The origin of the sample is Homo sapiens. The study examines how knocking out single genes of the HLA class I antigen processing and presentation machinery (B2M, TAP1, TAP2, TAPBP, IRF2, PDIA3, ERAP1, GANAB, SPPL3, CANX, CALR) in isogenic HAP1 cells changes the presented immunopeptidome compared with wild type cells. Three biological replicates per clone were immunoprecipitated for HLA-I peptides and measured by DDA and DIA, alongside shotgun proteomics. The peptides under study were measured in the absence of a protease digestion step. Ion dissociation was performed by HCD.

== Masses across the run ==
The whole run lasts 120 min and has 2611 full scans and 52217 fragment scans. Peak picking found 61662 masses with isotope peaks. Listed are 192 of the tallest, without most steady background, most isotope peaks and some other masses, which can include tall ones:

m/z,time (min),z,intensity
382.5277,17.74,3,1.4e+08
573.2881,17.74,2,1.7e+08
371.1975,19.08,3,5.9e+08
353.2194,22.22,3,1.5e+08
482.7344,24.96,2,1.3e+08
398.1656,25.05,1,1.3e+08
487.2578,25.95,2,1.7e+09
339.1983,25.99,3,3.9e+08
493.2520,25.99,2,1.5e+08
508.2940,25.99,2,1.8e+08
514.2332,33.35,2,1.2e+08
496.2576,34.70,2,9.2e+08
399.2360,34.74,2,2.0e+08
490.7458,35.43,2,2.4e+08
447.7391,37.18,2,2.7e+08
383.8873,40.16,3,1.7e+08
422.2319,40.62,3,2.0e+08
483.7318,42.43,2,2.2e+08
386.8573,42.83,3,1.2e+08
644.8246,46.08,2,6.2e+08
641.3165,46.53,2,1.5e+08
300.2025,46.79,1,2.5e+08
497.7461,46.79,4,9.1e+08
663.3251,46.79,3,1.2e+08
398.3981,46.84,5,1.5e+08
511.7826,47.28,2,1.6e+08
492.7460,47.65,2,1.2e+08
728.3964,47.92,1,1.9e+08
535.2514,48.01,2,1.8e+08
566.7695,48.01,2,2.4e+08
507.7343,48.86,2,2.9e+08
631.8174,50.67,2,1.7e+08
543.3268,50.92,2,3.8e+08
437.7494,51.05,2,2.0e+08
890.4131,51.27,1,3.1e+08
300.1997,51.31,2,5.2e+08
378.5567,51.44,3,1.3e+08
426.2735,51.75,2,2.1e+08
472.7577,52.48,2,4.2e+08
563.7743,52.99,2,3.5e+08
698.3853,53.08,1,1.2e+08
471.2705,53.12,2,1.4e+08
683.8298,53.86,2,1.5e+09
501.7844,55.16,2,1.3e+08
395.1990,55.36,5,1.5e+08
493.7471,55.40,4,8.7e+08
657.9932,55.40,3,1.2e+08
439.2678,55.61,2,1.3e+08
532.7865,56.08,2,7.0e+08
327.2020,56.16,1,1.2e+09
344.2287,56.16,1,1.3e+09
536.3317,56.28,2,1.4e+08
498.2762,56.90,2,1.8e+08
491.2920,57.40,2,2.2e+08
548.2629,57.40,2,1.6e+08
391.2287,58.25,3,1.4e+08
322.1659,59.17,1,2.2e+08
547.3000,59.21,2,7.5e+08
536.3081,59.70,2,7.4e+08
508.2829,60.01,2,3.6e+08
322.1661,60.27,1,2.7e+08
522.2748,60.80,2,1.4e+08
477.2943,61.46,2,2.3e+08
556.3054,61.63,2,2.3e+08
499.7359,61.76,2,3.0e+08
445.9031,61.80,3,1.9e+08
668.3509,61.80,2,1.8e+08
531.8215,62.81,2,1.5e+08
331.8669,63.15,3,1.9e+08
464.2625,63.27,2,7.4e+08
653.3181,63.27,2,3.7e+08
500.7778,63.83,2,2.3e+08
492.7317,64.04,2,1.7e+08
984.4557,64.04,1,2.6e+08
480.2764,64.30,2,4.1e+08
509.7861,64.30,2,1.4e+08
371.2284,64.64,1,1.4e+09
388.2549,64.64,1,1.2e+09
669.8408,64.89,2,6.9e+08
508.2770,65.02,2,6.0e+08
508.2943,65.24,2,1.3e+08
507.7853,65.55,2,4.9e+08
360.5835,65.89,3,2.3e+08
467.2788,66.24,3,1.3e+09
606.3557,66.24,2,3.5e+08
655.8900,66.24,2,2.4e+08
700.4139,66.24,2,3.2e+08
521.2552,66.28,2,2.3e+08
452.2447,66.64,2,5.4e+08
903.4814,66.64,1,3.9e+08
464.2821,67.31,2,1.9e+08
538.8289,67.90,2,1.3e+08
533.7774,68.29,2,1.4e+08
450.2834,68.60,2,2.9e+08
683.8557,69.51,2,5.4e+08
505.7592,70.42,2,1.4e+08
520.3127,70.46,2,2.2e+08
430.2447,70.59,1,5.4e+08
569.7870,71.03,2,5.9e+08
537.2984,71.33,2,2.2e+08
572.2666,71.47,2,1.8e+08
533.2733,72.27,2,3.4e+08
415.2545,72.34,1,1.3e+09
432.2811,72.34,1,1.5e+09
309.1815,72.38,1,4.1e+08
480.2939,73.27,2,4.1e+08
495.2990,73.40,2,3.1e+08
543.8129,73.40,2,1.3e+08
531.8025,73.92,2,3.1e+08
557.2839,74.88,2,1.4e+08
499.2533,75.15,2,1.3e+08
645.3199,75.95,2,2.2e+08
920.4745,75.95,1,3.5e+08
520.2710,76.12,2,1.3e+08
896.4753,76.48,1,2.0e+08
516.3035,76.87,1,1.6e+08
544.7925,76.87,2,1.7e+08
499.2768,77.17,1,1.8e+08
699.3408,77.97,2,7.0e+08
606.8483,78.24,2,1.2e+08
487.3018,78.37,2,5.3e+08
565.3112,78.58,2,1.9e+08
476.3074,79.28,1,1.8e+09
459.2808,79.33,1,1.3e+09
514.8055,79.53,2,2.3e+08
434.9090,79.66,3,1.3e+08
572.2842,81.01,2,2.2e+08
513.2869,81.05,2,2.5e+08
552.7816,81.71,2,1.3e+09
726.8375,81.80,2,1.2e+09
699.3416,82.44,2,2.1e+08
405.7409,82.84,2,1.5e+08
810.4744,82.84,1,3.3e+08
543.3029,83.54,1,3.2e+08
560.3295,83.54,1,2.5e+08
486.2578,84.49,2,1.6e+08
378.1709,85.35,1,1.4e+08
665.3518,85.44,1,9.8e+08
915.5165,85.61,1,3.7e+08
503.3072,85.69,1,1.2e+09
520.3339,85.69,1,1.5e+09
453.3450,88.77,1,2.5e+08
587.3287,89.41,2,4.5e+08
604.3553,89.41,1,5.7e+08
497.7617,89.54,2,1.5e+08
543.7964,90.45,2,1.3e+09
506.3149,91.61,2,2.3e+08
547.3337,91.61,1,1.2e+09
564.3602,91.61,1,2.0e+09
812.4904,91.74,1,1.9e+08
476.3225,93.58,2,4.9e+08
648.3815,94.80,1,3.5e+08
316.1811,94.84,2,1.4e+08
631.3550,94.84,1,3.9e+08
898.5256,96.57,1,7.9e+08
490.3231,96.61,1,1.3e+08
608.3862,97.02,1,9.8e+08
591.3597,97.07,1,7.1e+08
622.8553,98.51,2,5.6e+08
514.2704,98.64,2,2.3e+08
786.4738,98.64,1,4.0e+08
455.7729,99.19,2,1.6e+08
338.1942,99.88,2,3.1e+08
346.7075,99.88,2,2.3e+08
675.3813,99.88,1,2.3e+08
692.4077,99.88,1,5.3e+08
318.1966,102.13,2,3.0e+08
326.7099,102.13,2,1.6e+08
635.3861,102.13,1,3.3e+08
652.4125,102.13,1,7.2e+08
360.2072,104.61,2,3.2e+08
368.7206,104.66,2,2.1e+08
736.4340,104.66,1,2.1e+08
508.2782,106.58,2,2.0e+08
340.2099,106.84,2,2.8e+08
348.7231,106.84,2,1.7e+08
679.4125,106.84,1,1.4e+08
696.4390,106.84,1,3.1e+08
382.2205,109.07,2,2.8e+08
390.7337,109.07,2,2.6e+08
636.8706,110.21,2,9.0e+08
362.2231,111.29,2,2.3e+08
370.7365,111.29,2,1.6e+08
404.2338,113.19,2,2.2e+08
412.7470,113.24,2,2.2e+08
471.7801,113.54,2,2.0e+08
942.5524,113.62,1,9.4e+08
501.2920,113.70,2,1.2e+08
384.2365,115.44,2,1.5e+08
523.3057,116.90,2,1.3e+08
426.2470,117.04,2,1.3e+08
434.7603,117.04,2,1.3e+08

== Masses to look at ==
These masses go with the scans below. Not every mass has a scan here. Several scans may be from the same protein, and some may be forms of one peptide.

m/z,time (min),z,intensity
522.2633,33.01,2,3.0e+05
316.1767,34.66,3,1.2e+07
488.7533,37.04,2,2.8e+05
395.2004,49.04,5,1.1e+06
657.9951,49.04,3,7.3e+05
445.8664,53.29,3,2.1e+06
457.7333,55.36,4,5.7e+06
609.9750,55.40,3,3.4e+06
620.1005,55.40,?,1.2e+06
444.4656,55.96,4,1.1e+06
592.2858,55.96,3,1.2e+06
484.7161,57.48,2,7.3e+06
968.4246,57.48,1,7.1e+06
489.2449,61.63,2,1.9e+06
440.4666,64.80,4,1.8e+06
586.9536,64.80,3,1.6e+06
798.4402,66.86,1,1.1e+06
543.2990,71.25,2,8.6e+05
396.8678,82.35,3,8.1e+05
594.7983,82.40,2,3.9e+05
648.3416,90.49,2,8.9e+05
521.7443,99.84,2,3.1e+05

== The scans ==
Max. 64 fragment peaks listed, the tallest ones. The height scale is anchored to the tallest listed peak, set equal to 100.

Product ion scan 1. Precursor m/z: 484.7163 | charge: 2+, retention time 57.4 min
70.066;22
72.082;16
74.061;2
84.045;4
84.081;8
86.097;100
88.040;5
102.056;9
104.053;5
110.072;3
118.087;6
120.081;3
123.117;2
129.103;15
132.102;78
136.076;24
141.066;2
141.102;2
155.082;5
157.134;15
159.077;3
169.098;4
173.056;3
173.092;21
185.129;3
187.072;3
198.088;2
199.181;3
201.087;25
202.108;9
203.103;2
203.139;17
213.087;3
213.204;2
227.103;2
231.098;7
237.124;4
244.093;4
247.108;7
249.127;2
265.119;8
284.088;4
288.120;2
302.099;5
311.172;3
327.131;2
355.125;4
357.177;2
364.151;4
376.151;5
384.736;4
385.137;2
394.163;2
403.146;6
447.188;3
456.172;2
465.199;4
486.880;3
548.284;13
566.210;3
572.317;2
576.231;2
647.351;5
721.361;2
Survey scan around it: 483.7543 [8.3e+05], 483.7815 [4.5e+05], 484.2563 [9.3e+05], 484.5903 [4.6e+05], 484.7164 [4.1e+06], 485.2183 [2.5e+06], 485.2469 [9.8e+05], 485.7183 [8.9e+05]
Peptide: AEYTEGDAL - high
From: DNA-directed RNA polymerases I, II, and III subunit RPABC5 (POLR2L, P62875)
Fragment ions: 86.097 [imm(L/I)] | 132.102 [y1] | 201.087 [b2] | 136.076 [imm(Y)] | 173.092 [a2] | 203.139 [y2] | 102.056 [imm(E)] | 265.119 [internal-YT] | 247.108 [internal-YT-H2O] | 231.098 [internal-TE] | 403.146 [internal-TEGD] | 88.040 [imm(D)] | 376.151 [internal-EYT-H2O] | 302.099 [internal-EGD] | 284.088 [internal-EGD-H2O] | 244.093 [internal-GDA] | 364.151 [b3] | 237.124 [internal-YT-CO] | 465.199 [b4] | 84.045 [imm(E-H2O)] | 447.188 [b4-H2O] | 185.129 [y2-H2O] | 159.077 [internal-EG-CO] | 187.072 [internal-EG] | 173.056 [internal-GD] | 213.087 [internal-TE-H2O] | 203.103 [internal-TE-CO] | 576.231 [b5-H2O] | 74.061 [imm(T)] | 357.177 [y4-H2O] | 288.120 [internal-TEG] | 394.163 [internal-EYT]

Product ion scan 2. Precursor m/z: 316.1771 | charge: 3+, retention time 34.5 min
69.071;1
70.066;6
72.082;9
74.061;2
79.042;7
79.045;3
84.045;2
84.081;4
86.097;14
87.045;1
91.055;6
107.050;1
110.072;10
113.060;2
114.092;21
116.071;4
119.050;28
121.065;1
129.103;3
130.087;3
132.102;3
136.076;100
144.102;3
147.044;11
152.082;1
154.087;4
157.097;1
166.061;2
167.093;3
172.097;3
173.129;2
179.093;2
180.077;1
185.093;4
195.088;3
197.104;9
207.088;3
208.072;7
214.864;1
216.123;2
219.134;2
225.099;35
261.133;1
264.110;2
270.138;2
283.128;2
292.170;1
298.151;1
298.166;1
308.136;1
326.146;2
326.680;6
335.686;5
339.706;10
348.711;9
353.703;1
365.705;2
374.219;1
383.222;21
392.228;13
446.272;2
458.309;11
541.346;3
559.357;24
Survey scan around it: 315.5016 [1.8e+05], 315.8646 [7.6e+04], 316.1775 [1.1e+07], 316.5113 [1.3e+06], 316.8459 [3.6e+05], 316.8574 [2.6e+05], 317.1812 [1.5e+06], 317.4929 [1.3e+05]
Peptide: YSHTGRII - very high
From: Endoplasmic reticulum-Golgi intermediate compartment protein 1 (ERGIC1, Q969X5)
Fragment ions: 136.076 [imm(Y)] | 225.099 [internal-SH] | 559.357 [y5] | 383.222 [y7-H2O++] | 114.092 [y1-H2O] | 86.097 [imm(L/I)] | 392.228 [y7++] | 458.309 [y4] | 339.706 [y6-H2O++] | 110.072 [imm(H)] | 348.711 [y6++] | 197.104 [internal-SH-CO] | 541.346 [y5-H2O] | 132.102 [y1] | 207.088 [internal-SH-H2O] | 74.061 [imm(T)] | 326.146 [internal-SHT] | 308.136 [internal-SHT-H2O]

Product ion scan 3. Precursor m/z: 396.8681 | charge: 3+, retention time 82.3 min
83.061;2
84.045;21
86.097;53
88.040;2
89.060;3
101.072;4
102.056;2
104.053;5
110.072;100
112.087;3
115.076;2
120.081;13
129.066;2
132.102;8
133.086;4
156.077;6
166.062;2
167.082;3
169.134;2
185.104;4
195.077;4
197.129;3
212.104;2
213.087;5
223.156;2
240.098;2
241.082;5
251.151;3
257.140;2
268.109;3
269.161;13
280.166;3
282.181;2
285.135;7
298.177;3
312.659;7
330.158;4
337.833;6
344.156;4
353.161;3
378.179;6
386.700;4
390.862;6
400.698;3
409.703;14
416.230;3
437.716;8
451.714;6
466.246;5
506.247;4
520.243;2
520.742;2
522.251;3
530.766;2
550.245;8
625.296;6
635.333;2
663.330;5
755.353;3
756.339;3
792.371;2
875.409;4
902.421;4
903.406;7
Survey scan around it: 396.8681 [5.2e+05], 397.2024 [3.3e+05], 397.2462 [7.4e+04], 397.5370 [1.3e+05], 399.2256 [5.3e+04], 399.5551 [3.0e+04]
Peptide: QEIRDMFHL - very high
From: Uridine-cytidine kinase 1 (UCK1, Q9HA47)
Fragment ions: 110.072 [imm(H)] | 86.097 [imm(L/I)] | 84.045 [imm(E-H2O)] | 409.703 [y6++] | 269.161 [y2] | 120.081 [imm(F)] | 132.102 [y1] | 550.245 [internal-RDMF] | 285.135 [internal-FH] | 903.406 [b7-NH3] | 312.659 [b5-H2O++] | 378.179 [b6-H2O++] | 451.714 [b7-H2O++] | 625.296 [b5-NH3] | 390.862 [p-H2O+++] | 466.246 [y7++] | 104.053 [imm(M)] | 241.082 [b2-NH3] | 101.072 [a1] | 902.421 [b7-H2O] | 416.230 [y3] | 400.698 [y6-H2O++] | 522.251 [y8-NH3++] | 756.339 [b6-NH3] | 251.151 [y2-H2O] | 112.087 [imm(R-NH3)] | 755.353 [b6-H2O] | 257.140 [internal-FH-CO] | 520.742 [b8-H2O++ isotope] | 102.056 [imm(E)] | 520.243 [b8-H2O++] | 240.098 [b2-H2O] | 530.766 [y8++] | 88.040 [imm(D)]

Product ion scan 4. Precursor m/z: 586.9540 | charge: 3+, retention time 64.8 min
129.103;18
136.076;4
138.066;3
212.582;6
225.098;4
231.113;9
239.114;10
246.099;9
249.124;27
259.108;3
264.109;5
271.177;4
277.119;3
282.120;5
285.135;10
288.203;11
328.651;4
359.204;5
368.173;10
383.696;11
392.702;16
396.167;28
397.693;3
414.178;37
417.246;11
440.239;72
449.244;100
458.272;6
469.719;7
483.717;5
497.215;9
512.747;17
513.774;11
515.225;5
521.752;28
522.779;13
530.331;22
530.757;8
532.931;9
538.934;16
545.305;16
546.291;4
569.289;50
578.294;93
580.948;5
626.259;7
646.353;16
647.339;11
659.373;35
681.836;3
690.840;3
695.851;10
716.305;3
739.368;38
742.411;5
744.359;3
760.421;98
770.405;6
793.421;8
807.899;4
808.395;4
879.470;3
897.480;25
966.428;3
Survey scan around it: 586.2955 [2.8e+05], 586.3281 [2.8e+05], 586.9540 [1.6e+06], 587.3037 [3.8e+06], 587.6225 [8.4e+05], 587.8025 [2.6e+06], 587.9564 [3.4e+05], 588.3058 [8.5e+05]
Peptide: GSHSMRYFFTSVSRP - high
From: HLA class I histocompatibility antigen, A alpha chain (HLA-A, P04439)
Fragment ions: 739.368 [y12++] | 545.305 [y5] | 646.353 [y6] | 538.934 [y13+++] | 695.851 [y11++] | 793.421 [y7] | 458.272 [y4] | 359.204 [y3] | 483.717 [b8++] | 282.120 [b3] | 264.109 [b3-H2O] | 580.948 [p-H2O+++] | 808.395 [y13++ isotope] | 136.076 [imm(Y)] | 328.651 [b6++] | 807.899 [y13++] | 966.428 [b8]

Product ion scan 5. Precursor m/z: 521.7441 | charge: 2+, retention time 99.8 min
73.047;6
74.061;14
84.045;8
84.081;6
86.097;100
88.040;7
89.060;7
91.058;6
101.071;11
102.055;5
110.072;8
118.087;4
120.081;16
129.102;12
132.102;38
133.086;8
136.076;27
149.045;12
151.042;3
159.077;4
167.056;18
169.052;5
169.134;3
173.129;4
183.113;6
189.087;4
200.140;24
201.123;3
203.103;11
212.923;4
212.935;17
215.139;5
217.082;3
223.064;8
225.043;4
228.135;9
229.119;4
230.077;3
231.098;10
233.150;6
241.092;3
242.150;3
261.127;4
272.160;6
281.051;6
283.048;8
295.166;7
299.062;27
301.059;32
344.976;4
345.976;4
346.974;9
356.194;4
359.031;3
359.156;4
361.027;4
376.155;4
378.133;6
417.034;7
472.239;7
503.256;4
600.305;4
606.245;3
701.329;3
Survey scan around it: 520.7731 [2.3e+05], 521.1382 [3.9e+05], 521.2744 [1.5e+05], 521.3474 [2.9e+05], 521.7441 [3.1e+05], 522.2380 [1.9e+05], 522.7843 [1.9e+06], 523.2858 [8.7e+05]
Peptide: TEM[+15.9949]LDFGTL - very high
From: Transmembrane protein 131 (TMEM131, Q92545)
Fragment ions: 86.097 [imm(L/I)] | 132.102 [y1] | 120.081 [imm(F)] | 74.061 [a1] | 203.103 [a2] | 231.098 [b2] | 84.045 [imm(E-H2O)] | 88.040 [imm(D)] | 272.160 [y3-H2O] | 378.133 [b3] | 233.150 [y2] | 215.139 [y2-H2O] | 102.055 [imm(E)] | 376.155 [internal-M[+15.9949]LD] | 606.245 [b5]

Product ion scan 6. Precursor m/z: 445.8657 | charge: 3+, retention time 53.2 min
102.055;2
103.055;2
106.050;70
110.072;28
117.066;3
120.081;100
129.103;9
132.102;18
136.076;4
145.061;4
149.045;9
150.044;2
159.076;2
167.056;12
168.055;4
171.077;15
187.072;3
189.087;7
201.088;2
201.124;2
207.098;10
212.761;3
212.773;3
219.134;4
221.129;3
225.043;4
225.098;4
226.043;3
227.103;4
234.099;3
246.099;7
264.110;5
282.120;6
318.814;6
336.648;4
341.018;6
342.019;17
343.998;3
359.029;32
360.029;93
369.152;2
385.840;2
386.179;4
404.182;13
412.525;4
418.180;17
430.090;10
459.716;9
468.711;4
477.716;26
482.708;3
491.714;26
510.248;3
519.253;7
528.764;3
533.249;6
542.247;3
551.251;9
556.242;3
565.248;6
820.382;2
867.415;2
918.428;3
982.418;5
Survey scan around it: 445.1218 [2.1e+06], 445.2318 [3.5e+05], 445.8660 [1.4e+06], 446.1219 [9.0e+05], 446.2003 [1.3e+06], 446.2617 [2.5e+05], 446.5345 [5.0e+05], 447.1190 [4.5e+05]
Peptide: GSHSM[+15.9949]RYFFTS - very high
From: HLA class I histocompatibility antigen, A alpha chain (HLA-A, P04439)
Fragment ions: 120.081 [imm(F)] | 106.050 [y1] | 110.072 [imm(H)] | 491.714 [b8++] | 418.180 [b7++] | 207.098 [y2] | 189.087 [y2-H2O] | 282.120 [b3] | 565.248 [b9++] | 264.110 [b3-H2O] | 982.418 [b8] | 145.061 [b2] | 225.098 [internal-SH] | 136.076 [imm(Y)] | 336.648 [b6++] | 482.708 [b8-H2O++] | 117.066 [a2] | 918.428 [b8-CH4SO] | 556.242 [b9-H2O++] | 369.152 [b4]

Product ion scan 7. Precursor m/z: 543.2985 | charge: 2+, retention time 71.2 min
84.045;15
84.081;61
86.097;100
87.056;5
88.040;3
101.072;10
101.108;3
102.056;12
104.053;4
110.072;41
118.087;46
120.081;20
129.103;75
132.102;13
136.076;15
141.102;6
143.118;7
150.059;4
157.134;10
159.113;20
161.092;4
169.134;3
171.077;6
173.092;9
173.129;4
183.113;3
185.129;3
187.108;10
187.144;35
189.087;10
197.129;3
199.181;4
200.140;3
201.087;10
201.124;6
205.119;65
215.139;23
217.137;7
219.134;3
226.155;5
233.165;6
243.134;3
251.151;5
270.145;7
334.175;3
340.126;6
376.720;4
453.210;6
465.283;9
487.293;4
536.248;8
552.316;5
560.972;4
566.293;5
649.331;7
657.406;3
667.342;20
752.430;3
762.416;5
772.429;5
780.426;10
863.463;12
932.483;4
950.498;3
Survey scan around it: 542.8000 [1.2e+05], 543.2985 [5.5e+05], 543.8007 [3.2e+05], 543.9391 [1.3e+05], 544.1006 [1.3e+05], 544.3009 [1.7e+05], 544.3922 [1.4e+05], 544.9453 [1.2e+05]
Peptide: TLIHSDLTSV - very high
From: Plexin-C1 (PLXNC1, O60486)
Fragment ions: 86.097 [imm(L/I)] | 205.119 [y2] | 118.087 [y1] | 110.072 [imm(H)] | 187.144 [a2] | 215.139 [b2] | 667.342 [b6] | 863.463 [b8-H2O] | 187.108 [y2-H2O] | 189.087 [internal-TS] | 780.426 [b7] | 465.283 [b4] | 649.331 [b6-H2O] | 171.077 [internal-TS-H2O] | 340.126 [internal-HSD] | 453.210 [internal-IHSD] | 251.151 [internal-IH] | 762.416 [b7-H2O] | 552.316 [b5] | 161.092 [internal-TS-CO] | 752.430 [a7] | 197.129 [b2-H2O] | 334.175 [b6++] | 950.498 [b9-H2O] | 88.040 [imm(D)]

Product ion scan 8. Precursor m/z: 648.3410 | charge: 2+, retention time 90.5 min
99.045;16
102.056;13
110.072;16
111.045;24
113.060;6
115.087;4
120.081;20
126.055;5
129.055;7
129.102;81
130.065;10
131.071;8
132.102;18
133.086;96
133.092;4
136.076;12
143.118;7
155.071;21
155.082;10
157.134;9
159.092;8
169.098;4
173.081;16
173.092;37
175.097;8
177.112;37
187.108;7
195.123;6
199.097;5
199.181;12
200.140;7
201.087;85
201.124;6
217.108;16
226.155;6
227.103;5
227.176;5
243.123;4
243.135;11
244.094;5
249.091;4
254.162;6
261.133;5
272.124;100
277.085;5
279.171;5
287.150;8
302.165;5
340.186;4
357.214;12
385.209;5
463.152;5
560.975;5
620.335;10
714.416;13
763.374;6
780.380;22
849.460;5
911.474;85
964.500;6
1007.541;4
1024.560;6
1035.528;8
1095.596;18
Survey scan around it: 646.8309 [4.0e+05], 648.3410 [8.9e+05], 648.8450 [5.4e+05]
Peptide: AEALPRPNWEL - very high
From: Transmembrane protein 131 (TMEM131, Q92545)
Fragment ions: 272.124 [b3] | 911.474 [y7] | 201.087 [b2] | 173.092 [a2] | 780.380 [internal-PRPNWE] | 1095.596 [y9] | 132.102 [y1] | 102.056 [imm(E)] | 357.214 [a4] | 243.135 [y2-H2O] | 159.092 [imm(W)] | 1024.560 [y8] | 849.460 [b8] | 385.209 [b4] | 1007.541 [y8-NH3]

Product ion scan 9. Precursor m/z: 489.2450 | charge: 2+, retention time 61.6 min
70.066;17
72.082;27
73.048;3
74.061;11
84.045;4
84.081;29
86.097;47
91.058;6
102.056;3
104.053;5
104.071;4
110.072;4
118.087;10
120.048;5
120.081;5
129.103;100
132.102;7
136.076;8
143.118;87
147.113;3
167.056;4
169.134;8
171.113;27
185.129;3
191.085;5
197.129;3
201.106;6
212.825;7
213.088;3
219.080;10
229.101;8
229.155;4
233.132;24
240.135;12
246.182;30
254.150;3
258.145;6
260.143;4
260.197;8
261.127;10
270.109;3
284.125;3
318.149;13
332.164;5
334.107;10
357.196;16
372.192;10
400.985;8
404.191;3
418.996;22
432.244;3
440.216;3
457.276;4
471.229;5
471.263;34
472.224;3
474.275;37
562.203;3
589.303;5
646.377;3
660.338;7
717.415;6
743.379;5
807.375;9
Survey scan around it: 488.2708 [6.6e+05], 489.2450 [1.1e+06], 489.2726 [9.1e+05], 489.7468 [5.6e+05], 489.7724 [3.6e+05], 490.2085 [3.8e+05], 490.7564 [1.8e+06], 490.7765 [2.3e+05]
Peptide: GLM[+15.9949]ADPMKV - very high
From: Nuclear receptor corepressor 2 (NCOR2, Q9Y618)
Fragment ions: 143.118 [a2] | 86.097 [imm(L/I)] | 474.275 [y4] | 246.182 [y2] | 84.081 [imm(K-NH3)] | 171.113 [b2] | 72.082 [imm(V)] | 233.132 [internal-LM[+15.9949]-CO] | 70.066 [imm(P)] | 357.196 [internal-PMK] | 318.149 [b3] | 118.087 [y1] | 219.080 [internal-M[+15.9949]A] | 334.107 [internal-M[+15.9949]AD] | 372.192 [y7-CH4SO++] | 261.127 [internal-LM[+15.9949]] | 807.375 [y7] | 229.101 [internal-PM] | 660.338 [y6] | 201.106 [internal-PM-CO] | 743.379 [y7-CH4SO] | 191.085 [internal-M[+15.9949]A-CO] | 104.053 [imm(M)] | 332.164 [internal-LM[+15.9949]A] | 589.303 [y5] | 229.155 [y2-NH3] | 260.143 [internal-MK] | 440.216 [b5-CH4SO] | 284.125 [internal-ADP] | 254.150 [b3-CH4SO] | 472.224 [internal-DPMK] | 404.191 [y7++] | 213.088 [internal-DP]

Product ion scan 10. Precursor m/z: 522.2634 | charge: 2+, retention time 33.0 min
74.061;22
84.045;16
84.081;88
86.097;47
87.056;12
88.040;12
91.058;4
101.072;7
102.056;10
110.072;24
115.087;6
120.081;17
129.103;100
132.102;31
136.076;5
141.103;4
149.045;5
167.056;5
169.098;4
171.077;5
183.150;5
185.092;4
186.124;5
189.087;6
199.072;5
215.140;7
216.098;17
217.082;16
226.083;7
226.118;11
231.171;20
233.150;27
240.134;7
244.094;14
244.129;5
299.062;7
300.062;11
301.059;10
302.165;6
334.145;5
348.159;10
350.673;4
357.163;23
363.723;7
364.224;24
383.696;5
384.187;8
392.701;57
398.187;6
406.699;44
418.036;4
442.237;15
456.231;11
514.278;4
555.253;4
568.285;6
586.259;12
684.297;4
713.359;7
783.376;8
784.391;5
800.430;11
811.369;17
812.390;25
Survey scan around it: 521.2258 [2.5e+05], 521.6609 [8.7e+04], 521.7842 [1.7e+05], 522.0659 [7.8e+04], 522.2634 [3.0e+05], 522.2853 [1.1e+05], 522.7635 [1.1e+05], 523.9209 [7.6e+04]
Peptide: NEARDPQTL - high
From: Rab effector MyRIP (MYRIP, Q8NFW9)
Fragment ions: 86.097 [imm(L/I)] | 132.102 [y1] | 233.150 [y2] | 74.061 [imm(T)] | 811.369 [b7] | 216.098 [a2] | 84.045 [imm(E-H2O)] | 244.094 [b2] | 586.259 [b5] | 87.056 [a1] | 88.040 [imm(D)] | 800.430 [y7] | 456.231 [y8-H2O++] | 102.056 [imm(E)] | 783.376 [a7] | 101.072 [imm(Q)] | 226.083 [b2-H2O] | 215.140 [y2-H2O]

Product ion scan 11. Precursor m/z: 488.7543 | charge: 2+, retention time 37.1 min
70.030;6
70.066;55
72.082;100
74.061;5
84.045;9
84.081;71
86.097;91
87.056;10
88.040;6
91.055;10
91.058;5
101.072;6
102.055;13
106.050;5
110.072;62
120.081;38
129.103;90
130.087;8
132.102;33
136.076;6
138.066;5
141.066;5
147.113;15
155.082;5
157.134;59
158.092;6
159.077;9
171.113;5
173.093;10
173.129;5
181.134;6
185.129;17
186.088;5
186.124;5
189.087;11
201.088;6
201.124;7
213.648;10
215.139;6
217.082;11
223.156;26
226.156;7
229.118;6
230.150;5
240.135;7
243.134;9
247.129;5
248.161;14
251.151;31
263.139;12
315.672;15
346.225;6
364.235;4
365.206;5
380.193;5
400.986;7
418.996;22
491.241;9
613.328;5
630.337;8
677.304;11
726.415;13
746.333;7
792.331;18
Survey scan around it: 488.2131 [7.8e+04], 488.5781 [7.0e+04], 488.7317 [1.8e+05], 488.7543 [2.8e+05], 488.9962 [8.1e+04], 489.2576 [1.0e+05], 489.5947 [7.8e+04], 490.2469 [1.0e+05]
Peptide: SEEKASNVL - low
From: Pecanex-like protein 4 (PCNX4, Q63HM2), if the peptide is right
Fragment ions: 72.082 [imm(V)] | 86.097 [imm(L/I)] | 84.081 [imm(K-NH3)] | 132.102 [y1] | 102.055 [imm(E)] | 217.082 [b2] | 189.087 [a2] | 87.056 [imm(N)] | 84.045 [imm(E-H2O)] | 746.333 [b7]

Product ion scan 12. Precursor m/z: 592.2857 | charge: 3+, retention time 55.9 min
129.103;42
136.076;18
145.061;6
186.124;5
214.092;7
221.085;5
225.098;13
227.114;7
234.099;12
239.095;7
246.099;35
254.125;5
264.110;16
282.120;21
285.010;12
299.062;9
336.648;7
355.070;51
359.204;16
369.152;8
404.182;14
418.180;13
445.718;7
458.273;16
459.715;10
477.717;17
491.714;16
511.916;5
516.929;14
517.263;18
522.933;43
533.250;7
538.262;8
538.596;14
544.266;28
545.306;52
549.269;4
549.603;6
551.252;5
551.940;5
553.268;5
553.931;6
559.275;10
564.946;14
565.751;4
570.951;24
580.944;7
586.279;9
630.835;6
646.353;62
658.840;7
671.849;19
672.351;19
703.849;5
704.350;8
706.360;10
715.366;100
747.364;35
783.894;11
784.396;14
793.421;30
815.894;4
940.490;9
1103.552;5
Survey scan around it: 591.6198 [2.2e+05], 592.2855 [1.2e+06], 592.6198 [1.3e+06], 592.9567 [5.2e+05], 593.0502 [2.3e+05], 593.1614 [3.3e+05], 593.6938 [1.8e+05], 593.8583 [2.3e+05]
Compared with scan 4, this peptide measures about 16.00 Da heavier. Recurring here: scan 4's b3, y3, y4, y5, y6 and y7. Shifted by that mass, divided by the ion's charge: that scan's b6++ to 336.648, b8++ to 491.714, y11++ to 703.849, y12++ to 747.364, y13++ to 815.894.
Peptide: GSHSM[+15.9949]RYFFTSVSRP - very high
From: HLA class I histocompatibility antigen, A alpha chain (HLA-A, P04439)
Fragment ions: 715.366 [y12-CH4SO++] | 646.353 [y6] | 545.306 [y5] | 747.364 [y12++] | 793.421 [y7] | 544.266 [y13+++] | 570.951 [p-CH4SO+++] | 282.120 [b3] | 672.351 [y11-CH4SO++ isotope] | 671.849 [y11-CH4SO++] | 136.076 [imm(Y)] | 458.273 [y4] | 359.204 [y3] | 264.110 [b3-H2O] | 491.714 [b8++] | 784.396 [y13-CH4SO++ isotope] | 418.180 [b7++] | 783.894 [y13-CH4SO++] | 586.279 [p-H2O+++] | 940.490 [y8] | 704.350 [y11++ isotope] | 369.152 [b4] | 336.648 [b6++] | 145.061 [b2] | 703.849 [y11++] | 1103.552 [y9] | 254.125 [a3] | 815.894 [y13++]

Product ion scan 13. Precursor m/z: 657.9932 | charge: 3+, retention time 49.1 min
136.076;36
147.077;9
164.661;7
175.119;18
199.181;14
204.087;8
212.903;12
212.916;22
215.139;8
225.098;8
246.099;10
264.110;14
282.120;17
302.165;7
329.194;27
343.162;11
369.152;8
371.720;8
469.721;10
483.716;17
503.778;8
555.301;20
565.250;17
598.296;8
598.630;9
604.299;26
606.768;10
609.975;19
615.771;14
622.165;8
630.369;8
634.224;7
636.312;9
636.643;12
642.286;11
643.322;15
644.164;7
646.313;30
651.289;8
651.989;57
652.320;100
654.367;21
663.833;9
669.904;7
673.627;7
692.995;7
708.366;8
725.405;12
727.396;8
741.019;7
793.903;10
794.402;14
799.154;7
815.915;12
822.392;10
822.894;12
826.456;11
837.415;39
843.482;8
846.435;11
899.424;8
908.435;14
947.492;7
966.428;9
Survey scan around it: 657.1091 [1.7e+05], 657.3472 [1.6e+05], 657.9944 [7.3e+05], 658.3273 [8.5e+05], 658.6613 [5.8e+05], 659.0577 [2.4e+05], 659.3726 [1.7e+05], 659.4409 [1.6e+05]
Against scan 4, this peptide measures about 213.12 Da heavier. Recurring here: that scan's b3, b8 and b8++. Shifted by that mass, divided by the ion's charge: scan 4's y13+++ to 609.975 (y15+++ here).
Peptide: GSHSMRYFFTSVSRPGR - high
From: HLA class I histocompatibility antigen, A alpha chain (HLA-A, P04439)
Fragment ions: 652.320 [p-NH3+++] | 651.989 [p-H2O+++] | 837.415 [y14-NH3++] | 136.076 [imm(Y)] | 329.194 [y3] | 654.367 [y6-NH3] | 555.301 [y5-NH3] | 609.975 [y15+++] | 175.119 [y1] | 483.716 [b8++] | 282.120 [b3] | 794.402 [y13-NH3++ isotope] | 264.110 [b3-H2O] | 822.894 [b14++ isotope] | 642.286 [b11-H2O++] | 822.392 [b14++] | 793.903 [y13-NH3++] | 966.428 [b8] | 225.098 [internal-SH] | 369.152 [b4] | 899.424 [b16++] | 503.778 [y9++] | 651.289 [b11++]

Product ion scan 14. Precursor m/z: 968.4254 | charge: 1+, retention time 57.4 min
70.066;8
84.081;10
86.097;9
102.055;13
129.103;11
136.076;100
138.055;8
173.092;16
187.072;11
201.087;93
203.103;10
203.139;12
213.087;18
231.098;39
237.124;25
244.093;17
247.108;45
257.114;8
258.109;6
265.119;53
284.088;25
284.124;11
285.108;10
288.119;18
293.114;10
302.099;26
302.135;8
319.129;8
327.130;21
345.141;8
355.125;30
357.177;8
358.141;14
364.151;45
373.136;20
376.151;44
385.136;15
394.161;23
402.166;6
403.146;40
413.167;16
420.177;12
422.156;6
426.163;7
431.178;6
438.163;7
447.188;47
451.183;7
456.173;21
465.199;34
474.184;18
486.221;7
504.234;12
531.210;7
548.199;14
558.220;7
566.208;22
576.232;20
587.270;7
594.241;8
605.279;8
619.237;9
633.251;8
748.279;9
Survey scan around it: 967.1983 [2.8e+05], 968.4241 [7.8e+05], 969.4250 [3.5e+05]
Same neutral mass as scan 1, in a different charge state and at about the same time. Shared peaks include scan 1's b2, b3, b4 and y2.
Peptide: AEYTEGDAL - very high
From: DNA-directed RNA polymerases I, II, and III subunit RPABC5 (POLR2L, P62875)
Fragment ions: 136.076 [imm(Y)] | 201.087 [b2] | 447.188 [b4-H2O] | 364.151 [b3] | 376.151 [internal-EYT-H2O] | 403.146 [internal-TEGD] | 465.199 [b4] | 302.099 [internal-EGD] | 284.088 [internal-EGD-H2O] | 394.161 [internal-EYT] | 373.136 [internal-EGDA] | 576.232 [b5-H2O] | 288.119 [internal-TEG] | 244.093 [internal-GDA] | 173.092 [a2] | 102.055 [imm(E)] | 504.234 [y5] | 203.139 [y2] | 748.279 [b7-H2O] | 86.097 [imm(L/I)] | 605.279 [y6] | 357.177 [y4-H2O] | 594.241 [b5] | 633.251 [b6-H2O] | 486.221 [y5-H2O] | 587.270 [y6-H2O] | 451.183 [internal-YTEG]

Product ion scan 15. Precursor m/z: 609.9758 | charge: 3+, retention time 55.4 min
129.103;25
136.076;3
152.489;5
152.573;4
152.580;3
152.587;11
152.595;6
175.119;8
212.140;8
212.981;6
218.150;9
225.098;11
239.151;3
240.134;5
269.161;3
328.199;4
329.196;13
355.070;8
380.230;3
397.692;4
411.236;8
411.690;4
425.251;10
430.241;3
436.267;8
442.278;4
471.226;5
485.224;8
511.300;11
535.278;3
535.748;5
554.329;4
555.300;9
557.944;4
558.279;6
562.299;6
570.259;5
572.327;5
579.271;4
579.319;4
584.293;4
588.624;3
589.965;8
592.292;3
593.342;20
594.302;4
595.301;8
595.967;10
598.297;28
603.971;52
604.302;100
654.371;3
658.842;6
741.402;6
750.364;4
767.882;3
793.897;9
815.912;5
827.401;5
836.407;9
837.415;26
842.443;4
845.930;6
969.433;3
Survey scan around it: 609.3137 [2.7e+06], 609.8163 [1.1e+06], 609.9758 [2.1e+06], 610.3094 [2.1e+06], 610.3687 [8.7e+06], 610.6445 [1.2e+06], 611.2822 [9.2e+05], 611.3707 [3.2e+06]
Against scan 13, this peptide measures about 144.05 Da lighter. Shared peaks include that scan's y1 and y3. Moved by the same mass, divided by the ion's charge: that scan's b4 to 225.098 (b2 here), b8++ to 411.690 (b6++ here), b14++ to 750.364 (b12++ here), b16++ to 827.401 (b14++ here).
Peptide: HSMRYFFTSVSRPGR - very high
From: HLA class I histocompatibility antigen, A alpha chain (HLA-A, P04439)
Fragment ions: 604.302 [p-NH3+++] | 603.971 [p-H2O+++] | 837.415 [y14-NH3++] | 329.196 [y3] | 225.098 [b2] | 793.897 [y13-NH3++] | 555.300 [y5-NH3] | 175.119 [y1] | 485.224 [b7++] | 658.842 [y11++] | 845.930 [y14++] | 741.402 [y7-NH3] | 535.748 [b8++] | 570.259 [b9-H2O++] | 572.327 [y5] | 827.401 [b14++] | 411.690 [b6++] | 750.364 [b12++] | 842.443 [y8-NH3] | 136.076 [imm(Y)] | 969.433 [b7] | 654.371 [y6-NH3] | 535.278 [y13+++] | 430.241 [y8++]

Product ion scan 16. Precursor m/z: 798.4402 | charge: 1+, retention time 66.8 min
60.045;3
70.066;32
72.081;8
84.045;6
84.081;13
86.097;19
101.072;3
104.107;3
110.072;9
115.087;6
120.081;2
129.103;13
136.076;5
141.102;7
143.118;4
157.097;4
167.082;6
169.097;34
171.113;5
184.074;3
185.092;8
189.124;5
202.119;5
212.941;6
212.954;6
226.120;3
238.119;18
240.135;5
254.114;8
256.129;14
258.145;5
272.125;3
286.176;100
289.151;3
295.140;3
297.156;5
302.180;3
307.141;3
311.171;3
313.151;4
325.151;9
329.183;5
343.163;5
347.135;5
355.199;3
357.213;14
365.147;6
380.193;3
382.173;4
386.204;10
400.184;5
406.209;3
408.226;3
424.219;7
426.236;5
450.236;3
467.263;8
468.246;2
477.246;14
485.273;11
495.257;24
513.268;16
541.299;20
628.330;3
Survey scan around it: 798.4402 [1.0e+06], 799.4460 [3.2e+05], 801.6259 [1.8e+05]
Peptide: GLSPSAPAV - low / ASVAPSPAV - very low
The evidence is split between these peptides.
From: Holocytochrome c-type synthase (HCCS, P53701), if the peptide is right
Fragment ions (top candidate): 286.176 [y3] | 169.097 [internal-AP] | 70.066 [imm(P)] | 495.257 [b6-H2O] | 541.299 [y6] | 86.097 [imm(L/I)] | 238.119 [internal-PSA-H2O] | 513.268 [b6] | 256.129 [internal-PSA] | 357.213 [y4] | 485.273 [a6] | 185.092 [internal-SP] | 254.114 [internal-SPS-H2O] | 72.081 [imm(V)] | 141.102 [internal-AP-CO] | 424.219 [b5-H2O] | 167.082 [internal-SP-H2O] | 171.113 [b2] | 258.145 [b3] | 343.163 [internal-SPSA] | 240.135 [internal-APA] | 189.124 [y2] | 426.236 [y5-H2O] | 143.118 [a2] | 157.097 [internal-SP-CO] | 628.330 [y7] | 272.125 [internal-SPS] | 355.199 [b4] | 60.045 [imm(S)]

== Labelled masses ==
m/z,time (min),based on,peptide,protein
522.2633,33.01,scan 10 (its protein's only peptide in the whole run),NEARDPQTL,MYRIP (rests on one peptide)
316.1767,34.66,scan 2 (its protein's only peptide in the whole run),YSHTGRII,ERGIC1 (rests on one peptide)
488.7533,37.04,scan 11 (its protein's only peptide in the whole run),SEEKASNVL (only a guess),"PCNX4, if the peptide is right (rests on one peptide)"
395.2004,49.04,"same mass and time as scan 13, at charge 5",GSHSMRYFFTSVSRPGR,HLA-A
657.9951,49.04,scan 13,GSHSMRYFFTSVSRPGR,HLA-A
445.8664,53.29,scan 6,GSHSM[+15.9949]RYFFTS,HLA-A
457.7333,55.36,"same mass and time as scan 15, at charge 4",HSMRYFFTSVSRPGR,HLA-A
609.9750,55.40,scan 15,HSMRYFFTSVSRPGR,HLA-A
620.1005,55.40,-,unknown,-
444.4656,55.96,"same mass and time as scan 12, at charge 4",GSHSM[+15.9949]RYFFTSVSRP,HLA-A
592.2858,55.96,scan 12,GSHSM[+15.9949]RYFFTSVSRP,HLA-A
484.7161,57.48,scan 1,AEYTEGDAL,POLR2L
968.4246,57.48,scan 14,AEYTEGDAL,POLR2L
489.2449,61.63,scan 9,GLM[+15.9949]ADPMKV,NCOR2
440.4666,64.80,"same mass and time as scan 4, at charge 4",GSHSMRYFFTSVSRP,HLA-A
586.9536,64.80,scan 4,GSHSMRYFFTSVSRP,HLA-A
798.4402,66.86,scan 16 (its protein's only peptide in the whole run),GLSPSAPAV (uncertain),"HCCS, if the peptide is right (rests on one peptide)"
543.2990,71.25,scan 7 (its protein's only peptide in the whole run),TLIHSDLTSV,PLXNC1 (rests on one peptide)
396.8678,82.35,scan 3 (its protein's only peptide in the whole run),QEIRDMFHL,UCK1 (rests on one peptide)
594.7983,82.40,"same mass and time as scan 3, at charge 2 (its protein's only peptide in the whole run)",QEIRDMFHL,UCK1 (rests on one peptide)
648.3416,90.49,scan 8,AEALPRPNWEL,TMEM131
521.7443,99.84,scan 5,TEM[+15.9949]LDFGTL,TMEM131

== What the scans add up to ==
- Scans 4, 6, 12, 13 and 15: 4 peptides of HLA class I histocompatibility antigen, A alpha chain (HLA-A, P04439). These scans cover residues 25-41 of its 365 residues.
- Scans 5 and 8: 2 peptides of Transmembrane protein 131 (TMEM131, Q92545). These scans cover residues 326-334 and 1108-1118 of its 1883 residues.